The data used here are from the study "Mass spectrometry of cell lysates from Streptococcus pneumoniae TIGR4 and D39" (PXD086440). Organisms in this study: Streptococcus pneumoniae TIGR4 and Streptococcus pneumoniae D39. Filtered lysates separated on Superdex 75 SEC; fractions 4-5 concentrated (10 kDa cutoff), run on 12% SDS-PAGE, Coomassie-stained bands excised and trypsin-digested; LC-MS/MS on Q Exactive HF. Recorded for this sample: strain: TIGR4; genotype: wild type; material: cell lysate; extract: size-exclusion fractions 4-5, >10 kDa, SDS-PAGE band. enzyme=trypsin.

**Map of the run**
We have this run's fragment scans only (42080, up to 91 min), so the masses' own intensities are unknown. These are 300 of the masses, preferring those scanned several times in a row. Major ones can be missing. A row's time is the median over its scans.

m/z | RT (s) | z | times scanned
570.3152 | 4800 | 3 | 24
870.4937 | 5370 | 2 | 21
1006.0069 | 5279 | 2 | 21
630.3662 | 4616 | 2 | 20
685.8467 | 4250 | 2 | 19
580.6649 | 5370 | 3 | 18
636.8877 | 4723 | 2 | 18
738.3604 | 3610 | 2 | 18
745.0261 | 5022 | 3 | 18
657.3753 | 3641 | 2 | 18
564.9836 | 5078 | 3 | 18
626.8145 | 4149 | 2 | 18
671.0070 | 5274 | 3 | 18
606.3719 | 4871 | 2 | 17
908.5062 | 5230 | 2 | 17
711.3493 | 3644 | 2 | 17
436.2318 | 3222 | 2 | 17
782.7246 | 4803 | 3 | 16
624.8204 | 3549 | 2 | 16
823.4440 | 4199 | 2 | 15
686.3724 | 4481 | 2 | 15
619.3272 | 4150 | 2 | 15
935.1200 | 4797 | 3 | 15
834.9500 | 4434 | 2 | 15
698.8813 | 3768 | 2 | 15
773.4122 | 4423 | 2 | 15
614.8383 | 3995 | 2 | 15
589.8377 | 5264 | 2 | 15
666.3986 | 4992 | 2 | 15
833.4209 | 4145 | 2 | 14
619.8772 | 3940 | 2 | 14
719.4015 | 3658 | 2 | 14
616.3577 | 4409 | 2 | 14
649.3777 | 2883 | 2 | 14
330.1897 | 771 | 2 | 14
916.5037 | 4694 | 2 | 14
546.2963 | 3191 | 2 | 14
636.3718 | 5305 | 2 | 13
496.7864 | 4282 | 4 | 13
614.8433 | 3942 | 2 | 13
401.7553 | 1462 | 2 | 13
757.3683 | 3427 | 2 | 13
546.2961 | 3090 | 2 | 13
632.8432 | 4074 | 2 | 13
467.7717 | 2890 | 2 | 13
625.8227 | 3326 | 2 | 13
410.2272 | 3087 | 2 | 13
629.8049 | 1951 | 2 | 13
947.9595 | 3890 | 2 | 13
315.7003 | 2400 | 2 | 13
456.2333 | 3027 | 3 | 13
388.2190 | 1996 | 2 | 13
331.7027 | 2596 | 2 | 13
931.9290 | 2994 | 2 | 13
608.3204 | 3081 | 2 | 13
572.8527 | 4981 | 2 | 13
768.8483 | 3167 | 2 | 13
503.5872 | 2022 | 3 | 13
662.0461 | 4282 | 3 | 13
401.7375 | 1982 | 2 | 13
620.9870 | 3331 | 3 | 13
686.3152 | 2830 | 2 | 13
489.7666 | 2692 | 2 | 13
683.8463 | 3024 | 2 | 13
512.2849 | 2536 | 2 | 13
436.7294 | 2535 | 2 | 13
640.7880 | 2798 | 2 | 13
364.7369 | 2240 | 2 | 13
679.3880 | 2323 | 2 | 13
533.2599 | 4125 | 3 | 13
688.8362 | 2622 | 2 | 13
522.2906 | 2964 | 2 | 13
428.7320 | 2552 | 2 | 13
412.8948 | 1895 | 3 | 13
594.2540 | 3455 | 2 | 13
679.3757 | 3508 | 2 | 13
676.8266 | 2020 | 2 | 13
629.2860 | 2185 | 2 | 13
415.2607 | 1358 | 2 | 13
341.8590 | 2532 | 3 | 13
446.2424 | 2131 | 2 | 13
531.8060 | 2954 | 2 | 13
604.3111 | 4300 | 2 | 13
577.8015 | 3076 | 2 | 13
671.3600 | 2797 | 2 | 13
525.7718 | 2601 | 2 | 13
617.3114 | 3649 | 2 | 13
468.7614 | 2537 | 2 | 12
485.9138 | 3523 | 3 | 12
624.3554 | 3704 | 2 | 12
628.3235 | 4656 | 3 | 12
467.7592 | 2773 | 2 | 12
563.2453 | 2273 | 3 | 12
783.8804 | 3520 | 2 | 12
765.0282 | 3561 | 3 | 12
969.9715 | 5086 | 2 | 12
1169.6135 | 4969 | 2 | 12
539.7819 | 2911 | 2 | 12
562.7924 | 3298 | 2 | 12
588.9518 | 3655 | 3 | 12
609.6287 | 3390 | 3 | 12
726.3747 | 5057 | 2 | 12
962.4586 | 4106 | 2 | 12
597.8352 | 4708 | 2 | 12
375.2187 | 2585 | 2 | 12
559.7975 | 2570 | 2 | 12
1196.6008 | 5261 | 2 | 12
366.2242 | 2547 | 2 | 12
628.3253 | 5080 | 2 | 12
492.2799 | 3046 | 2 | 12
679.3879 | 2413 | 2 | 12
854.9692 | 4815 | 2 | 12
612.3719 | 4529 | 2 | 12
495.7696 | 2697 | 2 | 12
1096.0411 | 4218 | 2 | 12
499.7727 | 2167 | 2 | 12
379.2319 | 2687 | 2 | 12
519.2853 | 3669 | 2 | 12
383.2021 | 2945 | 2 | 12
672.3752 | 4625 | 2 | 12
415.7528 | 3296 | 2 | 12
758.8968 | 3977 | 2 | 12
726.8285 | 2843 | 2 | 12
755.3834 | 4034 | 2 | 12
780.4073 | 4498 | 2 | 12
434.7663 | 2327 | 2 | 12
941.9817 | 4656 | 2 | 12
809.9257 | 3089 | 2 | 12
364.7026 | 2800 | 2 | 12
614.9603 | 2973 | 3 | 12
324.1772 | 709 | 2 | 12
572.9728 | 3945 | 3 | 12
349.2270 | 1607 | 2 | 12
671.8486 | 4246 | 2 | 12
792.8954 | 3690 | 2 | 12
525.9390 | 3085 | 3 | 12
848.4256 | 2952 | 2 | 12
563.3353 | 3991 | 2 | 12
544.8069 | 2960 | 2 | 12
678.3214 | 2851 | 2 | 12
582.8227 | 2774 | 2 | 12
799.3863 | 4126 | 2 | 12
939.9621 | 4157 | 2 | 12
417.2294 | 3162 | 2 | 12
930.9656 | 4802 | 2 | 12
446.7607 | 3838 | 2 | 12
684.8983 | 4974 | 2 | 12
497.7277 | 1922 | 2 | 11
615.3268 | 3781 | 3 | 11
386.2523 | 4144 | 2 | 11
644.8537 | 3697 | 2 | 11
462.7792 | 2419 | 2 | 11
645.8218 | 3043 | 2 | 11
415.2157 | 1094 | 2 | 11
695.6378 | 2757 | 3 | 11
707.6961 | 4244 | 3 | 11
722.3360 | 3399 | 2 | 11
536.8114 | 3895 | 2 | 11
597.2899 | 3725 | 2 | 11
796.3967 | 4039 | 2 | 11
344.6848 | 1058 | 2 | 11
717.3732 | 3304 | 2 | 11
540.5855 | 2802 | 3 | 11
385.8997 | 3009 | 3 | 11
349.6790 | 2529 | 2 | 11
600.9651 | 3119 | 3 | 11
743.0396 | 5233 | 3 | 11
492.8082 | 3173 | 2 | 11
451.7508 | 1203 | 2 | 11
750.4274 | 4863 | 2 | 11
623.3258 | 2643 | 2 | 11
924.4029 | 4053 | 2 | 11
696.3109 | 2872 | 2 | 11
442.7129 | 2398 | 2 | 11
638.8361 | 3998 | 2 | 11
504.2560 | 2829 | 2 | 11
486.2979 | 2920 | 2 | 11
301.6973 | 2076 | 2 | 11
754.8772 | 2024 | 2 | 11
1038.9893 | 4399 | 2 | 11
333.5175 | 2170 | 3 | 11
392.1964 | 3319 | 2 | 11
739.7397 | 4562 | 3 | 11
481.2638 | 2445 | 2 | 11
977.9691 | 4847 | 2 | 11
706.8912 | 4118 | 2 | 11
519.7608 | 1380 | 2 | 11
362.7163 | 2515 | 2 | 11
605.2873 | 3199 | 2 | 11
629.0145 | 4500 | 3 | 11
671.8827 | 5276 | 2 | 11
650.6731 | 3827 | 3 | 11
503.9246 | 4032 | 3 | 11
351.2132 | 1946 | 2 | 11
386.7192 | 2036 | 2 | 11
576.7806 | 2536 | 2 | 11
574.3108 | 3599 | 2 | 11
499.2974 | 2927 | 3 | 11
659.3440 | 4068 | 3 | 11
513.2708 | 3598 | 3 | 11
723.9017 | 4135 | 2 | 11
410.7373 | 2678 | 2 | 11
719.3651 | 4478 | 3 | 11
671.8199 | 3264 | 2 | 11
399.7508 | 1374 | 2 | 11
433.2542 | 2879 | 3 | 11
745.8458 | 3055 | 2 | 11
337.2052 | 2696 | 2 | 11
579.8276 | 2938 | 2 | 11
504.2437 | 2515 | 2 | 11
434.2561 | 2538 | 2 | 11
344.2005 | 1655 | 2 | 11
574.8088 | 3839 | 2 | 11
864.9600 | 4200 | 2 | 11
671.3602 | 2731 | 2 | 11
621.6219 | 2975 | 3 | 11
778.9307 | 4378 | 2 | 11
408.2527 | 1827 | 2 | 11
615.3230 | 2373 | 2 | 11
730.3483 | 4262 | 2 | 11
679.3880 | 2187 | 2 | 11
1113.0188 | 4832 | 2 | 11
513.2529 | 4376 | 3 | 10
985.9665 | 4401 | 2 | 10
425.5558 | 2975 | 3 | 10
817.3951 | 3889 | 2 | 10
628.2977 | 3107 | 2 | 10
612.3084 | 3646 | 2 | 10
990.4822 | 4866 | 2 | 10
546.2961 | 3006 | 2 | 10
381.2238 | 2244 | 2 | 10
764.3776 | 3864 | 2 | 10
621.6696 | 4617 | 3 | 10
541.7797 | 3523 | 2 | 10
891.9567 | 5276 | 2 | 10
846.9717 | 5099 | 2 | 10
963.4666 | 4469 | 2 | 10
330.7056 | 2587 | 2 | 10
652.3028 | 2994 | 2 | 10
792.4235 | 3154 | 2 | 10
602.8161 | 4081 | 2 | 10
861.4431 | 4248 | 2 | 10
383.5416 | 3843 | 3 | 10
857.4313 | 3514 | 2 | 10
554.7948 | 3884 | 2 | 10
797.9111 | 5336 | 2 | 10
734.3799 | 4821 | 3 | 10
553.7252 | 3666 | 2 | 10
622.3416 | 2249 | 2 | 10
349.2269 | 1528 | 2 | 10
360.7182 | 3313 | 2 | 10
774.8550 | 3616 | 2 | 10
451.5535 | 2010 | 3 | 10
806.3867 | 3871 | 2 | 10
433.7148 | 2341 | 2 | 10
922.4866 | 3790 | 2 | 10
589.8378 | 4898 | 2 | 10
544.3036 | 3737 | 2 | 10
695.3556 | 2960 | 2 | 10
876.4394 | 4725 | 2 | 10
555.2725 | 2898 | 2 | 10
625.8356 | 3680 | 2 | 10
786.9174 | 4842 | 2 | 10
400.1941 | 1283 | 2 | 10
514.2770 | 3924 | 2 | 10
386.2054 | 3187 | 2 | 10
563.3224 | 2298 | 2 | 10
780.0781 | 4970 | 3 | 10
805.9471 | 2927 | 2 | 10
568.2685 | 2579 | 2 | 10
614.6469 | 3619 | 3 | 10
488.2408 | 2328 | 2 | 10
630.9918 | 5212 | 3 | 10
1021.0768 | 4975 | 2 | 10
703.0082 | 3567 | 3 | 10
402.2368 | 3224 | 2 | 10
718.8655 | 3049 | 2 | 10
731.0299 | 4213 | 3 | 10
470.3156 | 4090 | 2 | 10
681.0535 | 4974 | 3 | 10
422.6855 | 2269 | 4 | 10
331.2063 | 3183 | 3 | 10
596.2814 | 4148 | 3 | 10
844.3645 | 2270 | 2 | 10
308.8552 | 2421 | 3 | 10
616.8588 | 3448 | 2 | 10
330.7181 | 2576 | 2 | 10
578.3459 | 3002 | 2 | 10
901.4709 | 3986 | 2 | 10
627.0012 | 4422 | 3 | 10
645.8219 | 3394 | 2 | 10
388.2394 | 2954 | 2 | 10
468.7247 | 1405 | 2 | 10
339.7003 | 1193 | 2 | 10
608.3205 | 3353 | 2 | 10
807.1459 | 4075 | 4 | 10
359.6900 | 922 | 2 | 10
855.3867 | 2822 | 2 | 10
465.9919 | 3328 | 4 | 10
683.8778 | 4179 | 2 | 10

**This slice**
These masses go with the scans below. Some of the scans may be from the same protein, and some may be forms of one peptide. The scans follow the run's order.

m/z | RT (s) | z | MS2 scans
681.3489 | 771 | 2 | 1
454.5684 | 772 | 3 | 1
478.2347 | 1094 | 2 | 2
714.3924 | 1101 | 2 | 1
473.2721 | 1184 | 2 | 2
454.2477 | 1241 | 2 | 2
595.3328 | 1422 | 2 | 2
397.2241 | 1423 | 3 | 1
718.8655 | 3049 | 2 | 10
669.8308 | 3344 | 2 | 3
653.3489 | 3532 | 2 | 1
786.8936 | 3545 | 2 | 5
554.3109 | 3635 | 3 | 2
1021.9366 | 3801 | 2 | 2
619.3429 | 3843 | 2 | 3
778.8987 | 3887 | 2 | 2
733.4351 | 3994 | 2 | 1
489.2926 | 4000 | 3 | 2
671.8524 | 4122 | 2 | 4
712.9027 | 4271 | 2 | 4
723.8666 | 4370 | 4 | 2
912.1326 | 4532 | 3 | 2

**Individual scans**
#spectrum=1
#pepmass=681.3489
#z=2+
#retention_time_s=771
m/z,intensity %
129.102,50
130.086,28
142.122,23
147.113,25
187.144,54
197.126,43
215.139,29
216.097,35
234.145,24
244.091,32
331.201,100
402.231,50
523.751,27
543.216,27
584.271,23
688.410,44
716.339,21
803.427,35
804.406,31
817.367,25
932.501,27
Best candidate: ITTNEDGTKAPSK (secure)
Peak annotations: y3 331.20, a2 187.14, y1-H2O 129.10, y4 402.23, y7 688.41, b2-H2O 197.13, internal TN 216.10, y8 803.43, internal NE 244.09, b2 215.14, y1-NH3 130.09, y10++ 523.75, y1 147.11, y2 234.15

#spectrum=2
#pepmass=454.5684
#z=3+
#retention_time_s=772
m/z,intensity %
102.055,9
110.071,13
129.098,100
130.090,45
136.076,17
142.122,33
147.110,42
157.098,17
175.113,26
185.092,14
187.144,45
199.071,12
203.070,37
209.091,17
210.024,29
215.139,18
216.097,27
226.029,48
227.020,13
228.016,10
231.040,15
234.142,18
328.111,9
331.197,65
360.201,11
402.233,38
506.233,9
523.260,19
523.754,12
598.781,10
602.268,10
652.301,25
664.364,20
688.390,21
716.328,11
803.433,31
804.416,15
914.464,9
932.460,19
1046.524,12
The same neutral mass as scan 1, at another charge and at about the same time. The peaks in common include that scan's b2, y2, y3, y4, y8 and y10++.
Best candidate: ITTNEDGTKAPSK (secure)
Peak annotations: y3 331.20, a2 187.14, y4 402.23, y8 803.43, y7 688.39, y9 932.46, b2 215.14, y2 234.14, y3-H2O++ 157.10, y10++ 523.75, y10 1046.52, imm(E) 102.06, y9-H2O 914.46

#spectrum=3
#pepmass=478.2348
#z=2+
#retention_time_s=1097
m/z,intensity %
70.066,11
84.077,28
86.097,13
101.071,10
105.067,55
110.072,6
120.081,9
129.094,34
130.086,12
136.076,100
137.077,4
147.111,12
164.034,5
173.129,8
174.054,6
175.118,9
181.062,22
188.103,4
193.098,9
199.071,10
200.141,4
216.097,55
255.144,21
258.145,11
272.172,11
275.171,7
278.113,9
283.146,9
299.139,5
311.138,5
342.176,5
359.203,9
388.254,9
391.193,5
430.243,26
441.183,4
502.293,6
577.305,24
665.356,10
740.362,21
Best candidate: SQYFASPR (secure)
Peak annotations: imm(Y) 136.08, b2 216.10, y4 430.24, y5 577.31, y2-NH3 255.14, y6 740.36, y2 272.17, imm(P) 70.07, imm(Q) 101.07, b2-NH3 199.07, imm(F) 120.08, y3 359.20, internal YF-CO 283.15, y1 175.12, internal YF 311.14, y3-NH3 342.18, a2 188.10, imm(Y) 13C 137.08

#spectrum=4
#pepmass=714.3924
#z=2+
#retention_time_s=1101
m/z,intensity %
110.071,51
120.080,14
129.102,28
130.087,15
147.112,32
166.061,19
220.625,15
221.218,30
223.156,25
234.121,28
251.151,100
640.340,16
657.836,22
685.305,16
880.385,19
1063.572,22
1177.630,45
Best candidate: LHNTSNRPLTFK (probable)
Peak annotations: b2 251.15, imm(H) 110.07, y10 1177.63, y1 147.11, y1-H2O 129.10, a2 223.16, y11++ 657.84, y9 1063.57, y1-NH3 130.09, imm(F) 120.08

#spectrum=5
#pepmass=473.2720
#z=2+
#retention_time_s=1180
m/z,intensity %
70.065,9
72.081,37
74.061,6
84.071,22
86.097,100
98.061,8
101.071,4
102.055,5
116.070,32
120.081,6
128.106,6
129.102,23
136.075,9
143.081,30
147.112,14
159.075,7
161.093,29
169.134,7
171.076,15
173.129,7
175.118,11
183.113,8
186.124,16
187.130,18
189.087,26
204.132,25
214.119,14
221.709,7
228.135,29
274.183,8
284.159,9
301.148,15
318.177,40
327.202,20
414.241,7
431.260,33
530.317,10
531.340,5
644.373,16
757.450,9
Best candidate: STLNVINGK (secure)
Peak annotations: imm(L/I) 86.10, y3 318.18, imm(V) 72.08, y4 431.26, a2 161.09, internal LN 228.14, b2 189.09, y2 204.13, y1-H2O 129.10, internal LNV 327.20, y6 644.37, y2-H2O 186.12, y3-NH3 301.15, b2-H2O 171.08, internal NV 214.12, y1 147.11, b3-H2O 284.16, y7 757.45, y4-NH3 414.24, imm(T) 74.06

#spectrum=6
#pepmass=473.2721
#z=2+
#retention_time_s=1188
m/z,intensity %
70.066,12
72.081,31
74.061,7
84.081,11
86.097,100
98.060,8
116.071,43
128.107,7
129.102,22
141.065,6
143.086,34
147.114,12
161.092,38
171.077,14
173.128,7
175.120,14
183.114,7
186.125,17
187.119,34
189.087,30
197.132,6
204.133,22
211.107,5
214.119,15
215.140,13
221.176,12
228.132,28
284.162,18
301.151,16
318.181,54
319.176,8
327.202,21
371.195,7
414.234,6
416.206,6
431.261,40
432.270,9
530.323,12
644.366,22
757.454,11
Same precursor as scan 5 and at about the same time. Shared peaks include that scan's b2, y1, y2, y3, y4, y6 and y7.
Best candidate: STLNVINGK (secure)
Peak annotations: imm(L/I) 86.10, y3 318.18, y4 431.26, a2 161.09, imm(V) 72.08, b2 189.09, internal LN 228.13, y2 204.13, y6 644.37, y1-H2O 129.10, internal LNV 327.20, b3-H2O 284.16, y2-H2O 186.13, y3-NH3 301.15, internal NV 214.12, b2-H2O 171.08, internal TL 215.14, y1 147.11, y5 530.32, y7 757.45, imm(K-NH3) 84.08, imm(T) 74.06, b4 416.21, y4-NH3 414.23

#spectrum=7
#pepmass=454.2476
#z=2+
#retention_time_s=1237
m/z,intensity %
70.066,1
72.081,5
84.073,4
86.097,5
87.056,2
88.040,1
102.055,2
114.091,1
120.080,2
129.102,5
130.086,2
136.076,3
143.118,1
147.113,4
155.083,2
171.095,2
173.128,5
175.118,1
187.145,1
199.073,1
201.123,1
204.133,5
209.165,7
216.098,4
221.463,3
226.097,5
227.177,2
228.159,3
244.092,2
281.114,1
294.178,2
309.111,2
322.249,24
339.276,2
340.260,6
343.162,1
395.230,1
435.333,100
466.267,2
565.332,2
Best candidate: NEVVATFK (probable)
Peak annotations: imm(V) 72.08, y1-H2O 129.10, y1 147.11, a2 216.10, y4 466.27, b2 244.09, y5 565.33, y2 294.18, a1 87.06, y1-NH3 130.09, imm(E) 102.06, imm(F) 120.08, y3 395.23, b3 343.16

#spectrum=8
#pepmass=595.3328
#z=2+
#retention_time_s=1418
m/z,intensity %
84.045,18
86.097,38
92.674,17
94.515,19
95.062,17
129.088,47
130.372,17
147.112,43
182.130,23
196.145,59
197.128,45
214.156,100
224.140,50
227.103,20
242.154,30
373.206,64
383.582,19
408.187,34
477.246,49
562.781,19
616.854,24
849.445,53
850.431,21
Best candidate: QIVPEIHPEK (probable)
Peak annotations: a2 214.16, y3 373.21, y7 849.45, b2-H2O 224.14, internal PEIH 477.25, internal VP 197.13, y1 147.11, imm(L/I) 86.10, b2 242.15, internal PE 227.10, imm(E-H2O) 84.05

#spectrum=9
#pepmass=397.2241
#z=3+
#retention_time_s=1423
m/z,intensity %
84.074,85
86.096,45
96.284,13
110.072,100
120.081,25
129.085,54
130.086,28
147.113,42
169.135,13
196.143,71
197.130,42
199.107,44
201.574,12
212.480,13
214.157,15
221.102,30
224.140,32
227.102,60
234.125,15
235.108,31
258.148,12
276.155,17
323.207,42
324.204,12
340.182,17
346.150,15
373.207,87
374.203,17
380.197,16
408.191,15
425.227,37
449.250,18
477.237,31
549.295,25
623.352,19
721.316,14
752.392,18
Best candidate: QIVPEIHPEK (secure)
Peak annotations: imm(H) 110.07, y3 373.21, internal PE 227.10, imm(L/I) 86.10, internal PE-CO 199.11, internal VP 197.13, b3-H2O 323.21, y1 147.11, y7++ 425.23, b2-H2O 224.14, y1-NH3 130.09, y5 623.35, y6 752.39, b8-NH3++ 449.25, y2 276.16, a2 214.16, internal VP-CO 169.14, y2-H2O 258.15

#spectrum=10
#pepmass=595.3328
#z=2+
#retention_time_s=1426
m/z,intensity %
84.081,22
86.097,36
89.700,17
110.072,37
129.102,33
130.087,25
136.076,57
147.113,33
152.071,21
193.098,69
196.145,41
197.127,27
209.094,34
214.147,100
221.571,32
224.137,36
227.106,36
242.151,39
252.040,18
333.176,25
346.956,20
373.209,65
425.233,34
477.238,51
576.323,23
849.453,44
Same precursor as scan 8 and at about the same time. The peaks in common include that scan's b2, y1, y3 and y7.
Best candidate: QIVPEIHPEK (probable)
Peak annotations: y3 373.21, y7 849.45, b2 242.15, imm(H) 110.07, b2-H2O 224.14, imm(L/I) 86.10, y7++ 425.23, y1 147.11, y1-H2O 129.10, y1-NH3 130.09, imm(K-NH3) 84.08

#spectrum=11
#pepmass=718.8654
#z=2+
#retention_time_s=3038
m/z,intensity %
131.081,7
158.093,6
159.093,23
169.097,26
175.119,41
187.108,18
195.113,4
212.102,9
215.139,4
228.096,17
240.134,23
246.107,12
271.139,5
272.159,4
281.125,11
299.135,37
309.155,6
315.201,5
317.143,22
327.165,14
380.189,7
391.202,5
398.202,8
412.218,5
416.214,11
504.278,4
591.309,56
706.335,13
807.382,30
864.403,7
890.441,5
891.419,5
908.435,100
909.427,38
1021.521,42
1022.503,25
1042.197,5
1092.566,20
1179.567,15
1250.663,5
Best candidate: VSASAITTDSLTDR (secure)
Peak annotations: y8 908.44, y5 591.31, y9 1021.52, y1 175.12, y7 807.38, b2-H2O 169.10, b3-H2O 240.13, internal SASA 317.14, y10 1092.57, b2 187.11, internal SAS-H2O 228.10, y11 1179.57, b4-H2O 327.17, y6 706.34, internal SAS 246.11, b5 416.21, b5-H2O 398.20, y1-NH3 158.09, y8-NH3 891.42, internal SAI 272.16, y4 504.28, internal IT 215.14

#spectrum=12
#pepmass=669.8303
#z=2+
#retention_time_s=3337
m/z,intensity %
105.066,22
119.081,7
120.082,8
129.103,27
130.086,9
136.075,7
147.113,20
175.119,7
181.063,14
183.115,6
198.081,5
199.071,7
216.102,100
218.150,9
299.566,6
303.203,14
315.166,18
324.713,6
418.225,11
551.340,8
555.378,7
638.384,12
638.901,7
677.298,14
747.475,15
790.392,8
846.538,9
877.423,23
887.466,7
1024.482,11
Best candidate: SQVFSISGDDGVK (secure)
Peak annotations: b2 216.10, y1-H2O 129.10, y9 877.42, y1 147.11, b3 315.17, y7 677.30, y3 303.20, y4 418.23, y10 1024.48, y1-NH3 130.09, imm(F) 120.08, y8 790.39, b2-NH3 199.07

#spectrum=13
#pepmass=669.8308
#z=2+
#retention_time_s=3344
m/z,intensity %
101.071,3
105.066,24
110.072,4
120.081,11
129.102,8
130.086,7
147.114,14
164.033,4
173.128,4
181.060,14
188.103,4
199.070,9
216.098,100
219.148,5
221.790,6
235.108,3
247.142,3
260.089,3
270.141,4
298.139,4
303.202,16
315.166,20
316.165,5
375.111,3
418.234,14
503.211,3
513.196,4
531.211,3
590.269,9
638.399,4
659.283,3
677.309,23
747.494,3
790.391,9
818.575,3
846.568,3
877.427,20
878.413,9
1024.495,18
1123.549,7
The same precursor as scan 12 and at about the same time. Recurring here: scan 12's b3, y1, y3, y4, y7, y8, y9 and y10.
Best candidate: SQVFSISGDDGVK (secure)
Peak annotations: b2 216.10, y7 677.31, b3 315.17, y9 877.43, y10 1024.50, y3 303.20, y4 418.23, y1 147.11, imm(F) 120.08, y8 790.39, b2-NH3 199.07, y6 590.27, y1-H2O 129.10, y11 1123.55, y1-NH3 130.09, internal VF-CO 219.15, a2 188.10, b3-NH3 298.14, internal FS 235.11, imm(Q) 101.07, internal VF 247.14, internal SGD 260.09

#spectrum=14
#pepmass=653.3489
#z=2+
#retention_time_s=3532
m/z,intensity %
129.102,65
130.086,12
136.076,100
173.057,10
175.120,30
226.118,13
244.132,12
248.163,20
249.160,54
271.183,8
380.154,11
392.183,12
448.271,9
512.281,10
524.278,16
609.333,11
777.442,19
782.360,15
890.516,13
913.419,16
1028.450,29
Best candidate: GDDKIDLTSLTK (probable)
Peak annotations: y1-H2O 129.10, y2 248.16, y7 777.44, y8 890.52, y1-NH3 130.09, b2 173.06, y4 448.27

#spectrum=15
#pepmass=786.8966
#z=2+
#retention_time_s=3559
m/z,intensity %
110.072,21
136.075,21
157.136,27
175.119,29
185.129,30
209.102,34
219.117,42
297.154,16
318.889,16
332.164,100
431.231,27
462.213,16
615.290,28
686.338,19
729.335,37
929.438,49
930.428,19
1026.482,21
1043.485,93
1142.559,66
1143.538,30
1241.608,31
Best candidate: AIM[+15.9949]VVNTVNYYNR (secure)
Peak annotations: b3 332.16, y8 1043.49, y9 1142.56, y7 929.44, y5 729.34, y10 1241.61, b2 185.13, y1 175.12, y4 615.29, b4 431.23, a2 157.14, imm(Y) 136.08, y8-NH3 1026.48

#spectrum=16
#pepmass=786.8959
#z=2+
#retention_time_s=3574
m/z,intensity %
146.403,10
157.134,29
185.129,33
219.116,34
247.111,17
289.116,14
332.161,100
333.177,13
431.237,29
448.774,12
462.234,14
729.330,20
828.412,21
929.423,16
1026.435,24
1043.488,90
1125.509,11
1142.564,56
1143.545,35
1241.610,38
The same precursor as scan 15 and at about the same time. The peaks in common include scan 15's b2, b3, b4, y5, y8, y9 and y10.
Best candidate: AIM[+15.9949]VVNTVNYYNR (secure)
Peak annotations: b3 332.16, y8 1043.49, y9 1142.56, y10 1241.61, internal M[+15.9949]V-CO 219.12, b2 185.13, b4 431.24, a2 157.13, y6 828.41, y5 729.33, internal M[+15.9949]V 247.11

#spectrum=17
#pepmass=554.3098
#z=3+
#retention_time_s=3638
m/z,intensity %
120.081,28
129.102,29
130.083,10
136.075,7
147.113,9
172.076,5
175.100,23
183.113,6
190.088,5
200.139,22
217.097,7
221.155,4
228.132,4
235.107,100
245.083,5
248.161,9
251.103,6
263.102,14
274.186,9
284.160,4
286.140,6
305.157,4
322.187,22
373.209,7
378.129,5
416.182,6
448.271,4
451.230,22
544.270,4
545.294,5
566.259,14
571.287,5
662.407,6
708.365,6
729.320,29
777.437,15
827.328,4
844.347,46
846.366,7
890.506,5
Against scan 14, the neutral mass is about 355.22 Da heavier. The peaks in common include scan 14's y2, y4, y7 and y8.
Best candidate: NLKGDDKIDLTSLTK (probable)
Peak annotations: y1-H2O 129.10, a2 200.14, y7 777.44, y2 248.16, y1 147.11, y6 662.41, y8 890.51, y4 448.27, b2 228.13
Likely co-fragmented peptide: DFDYDEFR [z=2] - b2 263.10, y2 322.19, b3 378.13, y3 451.23, y4 566.26, y5 729.32, y6 844.35

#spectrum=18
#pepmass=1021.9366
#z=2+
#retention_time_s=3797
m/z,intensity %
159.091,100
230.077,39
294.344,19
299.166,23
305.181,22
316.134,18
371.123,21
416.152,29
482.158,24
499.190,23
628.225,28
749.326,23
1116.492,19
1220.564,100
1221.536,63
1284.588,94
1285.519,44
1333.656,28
Best candidate: DNWTELPAM[+15.9949]GYEADEGTK (uncertain)
Peak annotations: imm(W) 159.09, b2 230.08, b3 416.15, b5-H2O 628.23, y7 749.33, b4-H2O 499.19, y3 305.18, internal PAM[+15.9949] 316.13

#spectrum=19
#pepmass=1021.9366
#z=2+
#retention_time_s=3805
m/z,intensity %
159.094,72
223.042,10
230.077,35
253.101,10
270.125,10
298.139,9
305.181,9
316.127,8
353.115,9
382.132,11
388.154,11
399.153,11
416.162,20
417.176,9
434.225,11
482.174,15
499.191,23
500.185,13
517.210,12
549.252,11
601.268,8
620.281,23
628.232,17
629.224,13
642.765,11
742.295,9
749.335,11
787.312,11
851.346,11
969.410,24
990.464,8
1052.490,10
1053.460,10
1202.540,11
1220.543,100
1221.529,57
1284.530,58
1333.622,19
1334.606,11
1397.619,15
Best candidate: DNWTELPAM[+15.9949]GYEADEGTK (secure)
Peak annotations: y12-CH4SO 1220.54, imm(W) 159.09, y12 1284.53, b2 230.08, y9 969.41, y6 620.28, b4-H2O 499.19, b3 416.16, y13-CH4SO 1333.62, b5-H2O 628.23, y13 1397.62, b4-NH3 500.19, b5-NH3 629.22, b4 517.21, y7 749.34, y4 434.23, y12++ 642.77, a3 388.15, y5 549.25, internal WTE 417.18, y3 305.18, b6-NH3 742.30

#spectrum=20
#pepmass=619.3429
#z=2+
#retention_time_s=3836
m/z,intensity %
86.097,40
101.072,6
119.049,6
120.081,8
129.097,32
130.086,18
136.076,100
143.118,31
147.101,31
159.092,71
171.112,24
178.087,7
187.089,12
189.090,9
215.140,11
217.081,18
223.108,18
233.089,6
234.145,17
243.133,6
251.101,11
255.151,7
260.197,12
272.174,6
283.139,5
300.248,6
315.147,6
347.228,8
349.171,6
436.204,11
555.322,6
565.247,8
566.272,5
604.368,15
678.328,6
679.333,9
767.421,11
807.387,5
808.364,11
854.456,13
Best candidate: GLVNSYGSISLK (secure)
Peak annotations: imm(Y) 136.08, imm(L/I) 86.10, a2 143.12, b2 171.11, y1-NH3 130.09, internal SY-CO 223.11, y6 604.37, y8 854.46, y2 260.20, y7 767.42, internal SY 251.10, y3 347.23, internal SY-H2O 233.09
Likely co-fragmented peptide: GAWLELESDSK [z=2] - y2 234.15, b3 315.15, y3 349.17, y4 436.20, y5 565.25, y6 678.33

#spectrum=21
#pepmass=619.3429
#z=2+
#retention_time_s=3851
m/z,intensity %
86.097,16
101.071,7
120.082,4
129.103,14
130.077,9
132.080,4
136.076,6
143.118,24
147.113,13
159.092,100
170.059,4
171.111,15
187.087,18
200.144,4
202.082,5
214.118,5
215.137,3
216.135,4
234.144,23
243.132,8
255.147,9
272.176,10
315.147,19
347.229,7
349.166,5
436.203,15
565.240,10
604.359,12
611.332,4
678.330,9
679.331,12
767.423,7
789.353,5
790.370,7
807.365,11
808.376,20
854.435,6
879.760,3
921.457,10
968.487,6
Same precursor as scan 20 and at about the same time. Shared peaks include that scan's b2, y3, y6 and y7.
Best candidate: GLVNSYGSISLK (secure)
Peak annotations: a2 143.12, imm(L/I) 86.10, b2 171.11, y1-H2O 129.10, y1 147.11, y6 604.36, y3 347.23, y7 767.42, y9 968.49, imm(Y) 136.08
Likely co-fragmented peptide: GAWLELESDSK [z=2] - y2 234.14, y3 349.17, y4 436.20, y5 565.24, y7 807.37

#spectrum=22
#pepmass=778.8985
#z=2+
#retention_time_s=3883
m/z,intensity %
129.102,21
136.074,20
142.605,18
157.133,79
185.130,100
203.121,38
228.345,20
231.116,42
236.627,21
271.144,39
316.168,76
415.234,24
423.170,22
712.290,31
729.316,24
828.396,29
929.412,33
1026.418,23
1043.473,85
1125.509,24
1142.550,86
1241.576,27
Against scan 16, the neutral mass is about 15.99 Da lighter. The peaks in common include that scan's b2, y6, y8 and y9. Shifted by that mass: that scan's b3 to 316.17, b4 to 415.23.
Best candidate: AIMVVNTVNYYNR (probable)
Peak annotations: b2 185.13, y9 1142.55, y8 1043.47, a2 157.13, b3 316.17, internal MV 231.12, internal MV-CO 203.12, y6 828.40, b4 415.23, imm(Y) 136.07

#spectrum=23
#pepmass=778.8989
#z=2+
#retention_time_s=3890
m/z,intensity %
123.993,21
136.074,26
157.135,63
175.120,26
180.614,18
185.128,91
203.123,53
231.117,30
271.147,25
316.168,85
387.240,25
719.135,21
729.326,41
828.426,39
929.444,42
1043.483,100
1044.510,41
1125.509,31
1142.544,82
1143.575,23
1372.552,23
Same precursor as scan 22 and at about the same time. Recurring here: scan 22's b2, b3, y8 and y9.
Best candidate: AIMVVNTVNYYNR (secure)
Peak annotations: y8 1043.48, b2 185.13, b3 316.17, y9 1142.54, a2 157.14, y7 929.44, y5 729.33, internal MV 231.12, imm(Y) 136.07, y1 175.12

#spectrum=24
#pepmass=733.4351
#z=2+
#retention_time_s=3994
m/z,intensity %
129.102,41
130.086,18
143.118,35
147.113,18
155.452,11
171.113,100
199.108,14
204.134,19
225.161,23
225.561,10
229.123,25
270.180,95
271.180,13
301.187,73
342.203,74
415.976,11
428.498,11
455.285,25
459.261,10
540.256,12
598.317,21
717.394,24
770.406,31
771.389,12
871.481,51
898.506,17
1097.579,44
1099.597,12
Best candidate: IDLLLKPDVSAPGK (secure)
Peak annotations: b3 342.20, y3 301.19, y1-H2O 129.10, y8 770.41, b4 455.29, b2 229.12, y2 204.13, y1-NH3 130.09, y1 147.11, y9 898.51, y5 459.26

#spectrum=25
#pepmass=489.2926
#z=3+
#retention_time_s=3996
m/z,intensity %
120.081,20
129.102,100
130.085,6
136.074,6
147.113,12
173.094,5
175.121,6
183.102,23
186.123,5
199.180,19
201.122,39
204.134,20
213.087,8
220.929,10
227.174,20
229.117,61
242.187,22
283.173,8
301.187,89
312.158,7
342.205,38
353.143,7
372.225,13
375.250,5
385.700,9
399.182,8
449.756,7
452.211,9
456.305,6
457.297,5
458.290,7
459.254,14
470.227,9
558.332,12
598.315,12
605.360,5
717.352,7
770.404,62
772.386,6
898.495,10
Same neutral mass as scan 24, in a different charge state and at about the same time. Shared peaks include scan 24's b2, b3, y1, y2, y3, y5, y8 and y9.
Best candidate: IDLLLKPDVSAPGK (secure)
Peak annotations: y1-H2O 129.10, y3 301.19, y8 770.40, b2 229.12, a2 201.12, b3 342.21, internal LK 242.19, internal LL 227.17, y2 204.13, internal LL-CO 199.18, y5 459.25, y4 372.23, y1 147.11, y6 558.33, y9 898.50, internal PDVSA 470.23, y8++ 385.70, internal PD 213.09, y9++ 449.76, internal PDV 312.16, y1-NH3 130.09, y2-H2O 186.12

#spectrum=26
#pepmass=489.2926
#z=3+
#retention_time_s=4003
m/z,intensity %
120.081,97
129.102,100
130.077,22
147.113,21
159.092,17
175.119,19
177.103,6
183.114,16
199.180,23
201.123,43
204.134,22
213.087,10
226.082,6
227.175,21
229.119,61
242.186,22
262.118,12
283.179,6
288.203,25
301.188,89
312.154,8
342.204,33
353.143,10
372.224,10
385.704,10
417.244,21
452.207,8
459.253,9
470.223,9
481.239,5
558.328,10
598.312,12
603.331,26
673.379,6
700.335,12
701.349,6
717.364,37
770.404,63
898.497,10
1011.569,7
Same precursor as scan 25 and at about the same time. Shared peaks include that scan's y2, y3, y4, y5, y6, y8, y8++ and y9.
Best candidate: IDLLLKPDVSAPGK (secure)
Peak annotations: y1-H2O 129.10, y3 301.19, y8 770.40, b2 229.12, a2 201.12, b3 342.20, internal LL-CO 199.18, internal LK 242.19, y2 204.13, internal LL 227.18, y1 147.11, internal PD 213.09, y8++ 385.70, y9 898.50, y4 372.22, y6 558.33, internal PDVSA 470.22, y5 459.25, internal PDV 312.15, y10 1011.57

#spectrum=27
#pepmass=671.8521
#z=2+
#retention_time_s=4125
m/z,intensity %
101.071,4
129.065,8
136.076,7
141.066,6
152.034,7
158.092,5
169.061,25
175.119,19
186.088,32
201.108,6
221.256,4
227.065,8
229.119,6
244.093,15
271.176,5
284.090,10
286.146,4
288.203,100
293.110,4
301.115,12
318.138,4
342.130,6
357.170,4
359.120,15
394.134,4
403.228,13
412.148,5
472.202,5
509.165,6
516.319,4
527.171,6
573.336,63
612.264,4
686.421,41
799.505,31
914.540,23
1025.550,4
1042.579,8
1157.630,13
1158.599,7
Best candidate: GQDQDLIGLDLR (secure)
Peak annotations: y2 288.20, y5 573.34, y6 686.42, b2 186.09, y7 799.51, b2-NH3 169.06, y8 914.54, y1 175.12, internal DQD 359.12, internal QD 244.09, y3 403.23, y10 1157.63, b3 301.12, b3-NH3 284.09, y9 1042.58, internal DL 229.12, b5-NH3 527.17, y2-NH3 271.18, b4-NH3 412.15, internal DQDL 472.20, a2 158.09, y9-NH3 1025.55, y4 516.32, imm(Q) 101.07

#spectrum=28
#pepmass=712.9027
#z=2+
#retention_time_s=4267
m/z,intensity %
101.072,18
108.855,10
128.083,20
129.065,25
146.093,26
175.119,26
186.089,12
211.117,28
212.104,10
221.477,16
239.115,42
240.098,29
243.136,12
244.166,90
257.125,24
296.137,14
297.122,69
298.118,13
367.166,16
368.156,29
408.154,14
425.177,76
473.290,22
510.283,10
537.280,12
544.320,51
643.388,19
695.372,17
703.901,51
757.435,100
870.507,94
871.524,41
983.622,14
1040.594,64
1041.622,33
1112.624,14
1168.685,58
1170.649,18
Best candidate: QQGAGLINVANALR (secure)
Peak annotations: y7 757.44, y8 870.51, b5-NH3 425.18, b3-NH3 297.12, y12 1168.69, parent-H2O++ 703.90, y5 544.32, b2-H2O 239.12, b2-NH3 240.10, b4-NH3 368.16, y1 175.12, internal GA 129.07, b2 257.13, y4 473.29, y6 643.39, a1 101.07, b4-H2O 367.17, b3-H2O 296.14, internal QG 186.09, b6-H2O 537.28

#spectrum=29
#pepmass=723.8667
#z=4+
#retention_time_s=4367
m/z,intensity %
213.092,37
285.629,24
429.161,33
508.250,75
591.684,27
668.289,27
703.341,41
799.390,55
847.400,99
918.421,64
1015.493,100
Best candidate: FAPDTDKELYKEDIIVPAGSTSWGPR (uncertain)
Peak annotations: y10 1015.49, y8 847.40, y10++ 508.25, y6 703.34, internal PDTD 429.16

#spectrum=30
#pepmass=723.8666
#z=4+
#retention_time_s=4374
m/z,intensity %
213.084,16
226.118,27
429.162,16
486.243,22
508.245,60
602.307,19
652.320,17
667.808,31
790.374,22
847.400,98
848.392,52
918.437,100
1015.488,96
Best candidate: FAPDTDKELYKEDIIVPAGSTSWGPR (uncertain)
Peak annotations: y9 918.44, y8 847.40, y10 1015.49, y10++ 508.25, internal PAG 226.12, y7 790.37, y5 602.31, internal PD 213.08

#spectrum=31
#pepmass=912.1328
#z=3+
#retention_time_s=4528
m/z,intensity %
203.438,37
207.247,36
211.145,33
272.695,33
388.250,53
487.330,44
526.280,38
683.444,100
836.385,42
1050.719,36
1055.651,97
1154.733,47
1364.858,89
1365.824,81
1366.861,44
Best candidate: STYGYM[+15.9949]SGTSM[+15.9949]ATPIVAASTVLIRPK (uncertain)
Peak annotations: y10 1055.65, y13 1364.86, y11 1154.73

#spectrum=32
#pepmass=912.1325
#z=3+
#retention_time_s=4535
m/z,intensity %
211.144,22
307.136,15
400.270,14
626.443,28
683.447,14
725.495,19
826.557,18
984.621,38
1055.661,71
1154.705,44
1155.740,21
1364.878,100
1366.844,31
Best candidate: STYGYM[+15.9949]SGTSM[+15.9949]ATPIVAASTVLIRPK (probable)
Peak annotations: y13 1364.88, y10 1055.66, y11 1154.71, y9 984.62, y5 626.44, internal PI 211.14, y6 725.50, y7 826.56, y3 400.27

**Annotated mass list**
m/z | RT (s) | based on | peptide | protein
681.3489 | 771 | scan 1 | ITTNEDGTKAPSK | Serine protease, subtilase family (A0A0H2UP55)
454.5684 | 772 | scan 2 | ITTNEDGTKAPSK | Serine protease, subtilase family (A0A0H2UP55)
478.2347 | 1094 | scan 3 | SQYFASPR | Serine protease, subtilase family (A0A0H2UP55)
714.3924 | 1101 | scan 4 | LHNTSNRPLTFK | Serine protease, subtilase family (A0A0H2UP55)
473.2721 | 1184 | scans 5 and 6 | STLNVINGK | Serine protease, subtilase family (A0A0H2UP55)
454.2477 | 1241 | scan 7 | NEVVATFK | Serine protease, subtilase family (A0A0H2UP55)
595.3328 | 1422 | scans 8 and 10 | QIVPEIHPEK | Serine protease, subtilase family (A0A0H2UP55)
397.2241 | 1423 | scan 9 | QIVPEIHPEK | Serine protease, subtilase family (A0A0H2UP55)
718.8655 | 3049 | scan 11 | VSASAITTDSLTDR | Serine protease, subtilase family (A0A0H2UP55)
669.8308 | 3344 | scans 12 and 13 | SQVFSISGDDGVK | Serine protease, subtilase family (A0A0H2UP55)
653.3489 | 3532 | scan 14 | GDDKIDLTSLTK | Serine protease, subtilase family (A0A0H2UP55)
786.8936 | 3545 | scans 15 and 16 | AIM[+15.9949]VVNTVNYYNR | Serine protease, subtilase family (A0A0H2UP55)
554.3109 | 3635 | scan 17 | NLKGDDKIDLTSLTK | Serine protease, subtilase family (A0A0H2UP55)
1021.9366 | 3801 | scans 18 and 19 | DNWTELPAM[+15.9949]GYEADEGTK | Serine protease, subtilase family (A0A0H2UP55)
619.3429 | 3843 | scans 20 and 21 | GLVNSYGSISLK | Serine protease, subtilase family (A0A0H2UP55)
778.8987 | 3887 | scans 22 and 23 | AIMVVNTVNYYNR | Serine protease, subtilase family (A0A0H2UP55)
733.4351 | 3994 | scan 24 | IDLLLKPDVSAPGK | Serine protease, subtilase family (A0A0H2UP55)
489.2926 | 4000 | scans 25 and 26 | IDLLLKPDVSAPGK | Serine protease, subtilase family (A0A0H2UP55)
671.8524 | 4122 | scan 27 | GQDQDLIGLDLR | Serine protease, subtilase family (A0A0H2UP55)
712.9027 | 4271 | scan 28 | QQGAGLINVANALR | Serine protease, subtilase family (A0A0H2UP55)
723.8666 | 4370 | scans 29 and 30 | FAPDTDKELYKEDIIVPAGSTSWGPR (uncertain) | Serine protease, subtilase family (A0A0H2UP55), if the peptide is right
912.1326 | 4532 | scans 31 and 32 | STYGYM[+15.9949]SGTSM[+15.9949]ATPIVAASTVLIRPK | Serine protease, subtilase family (A0A0H2UP55)

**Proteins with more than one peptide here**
- Scans 1, 2, 3, 4, 5, 6, 7, 8, 9, 10, 11, 12, 13, 14, 15, 16, 17, 19, 20, 21, 22, 23, 24, 25, 26, 27, 28 and 32: 17 peptides of Serine protease, subtilase family (SP_0641, A0A0H2UP55). These scans cover residues 473-485, 494-505, 533-576, 655-668, 672-706, 718-732, 752-781, 787-798, 811-836 and 853-862 of its 2140 residues. Scans 18, 29, 30 and 31 may belong here too.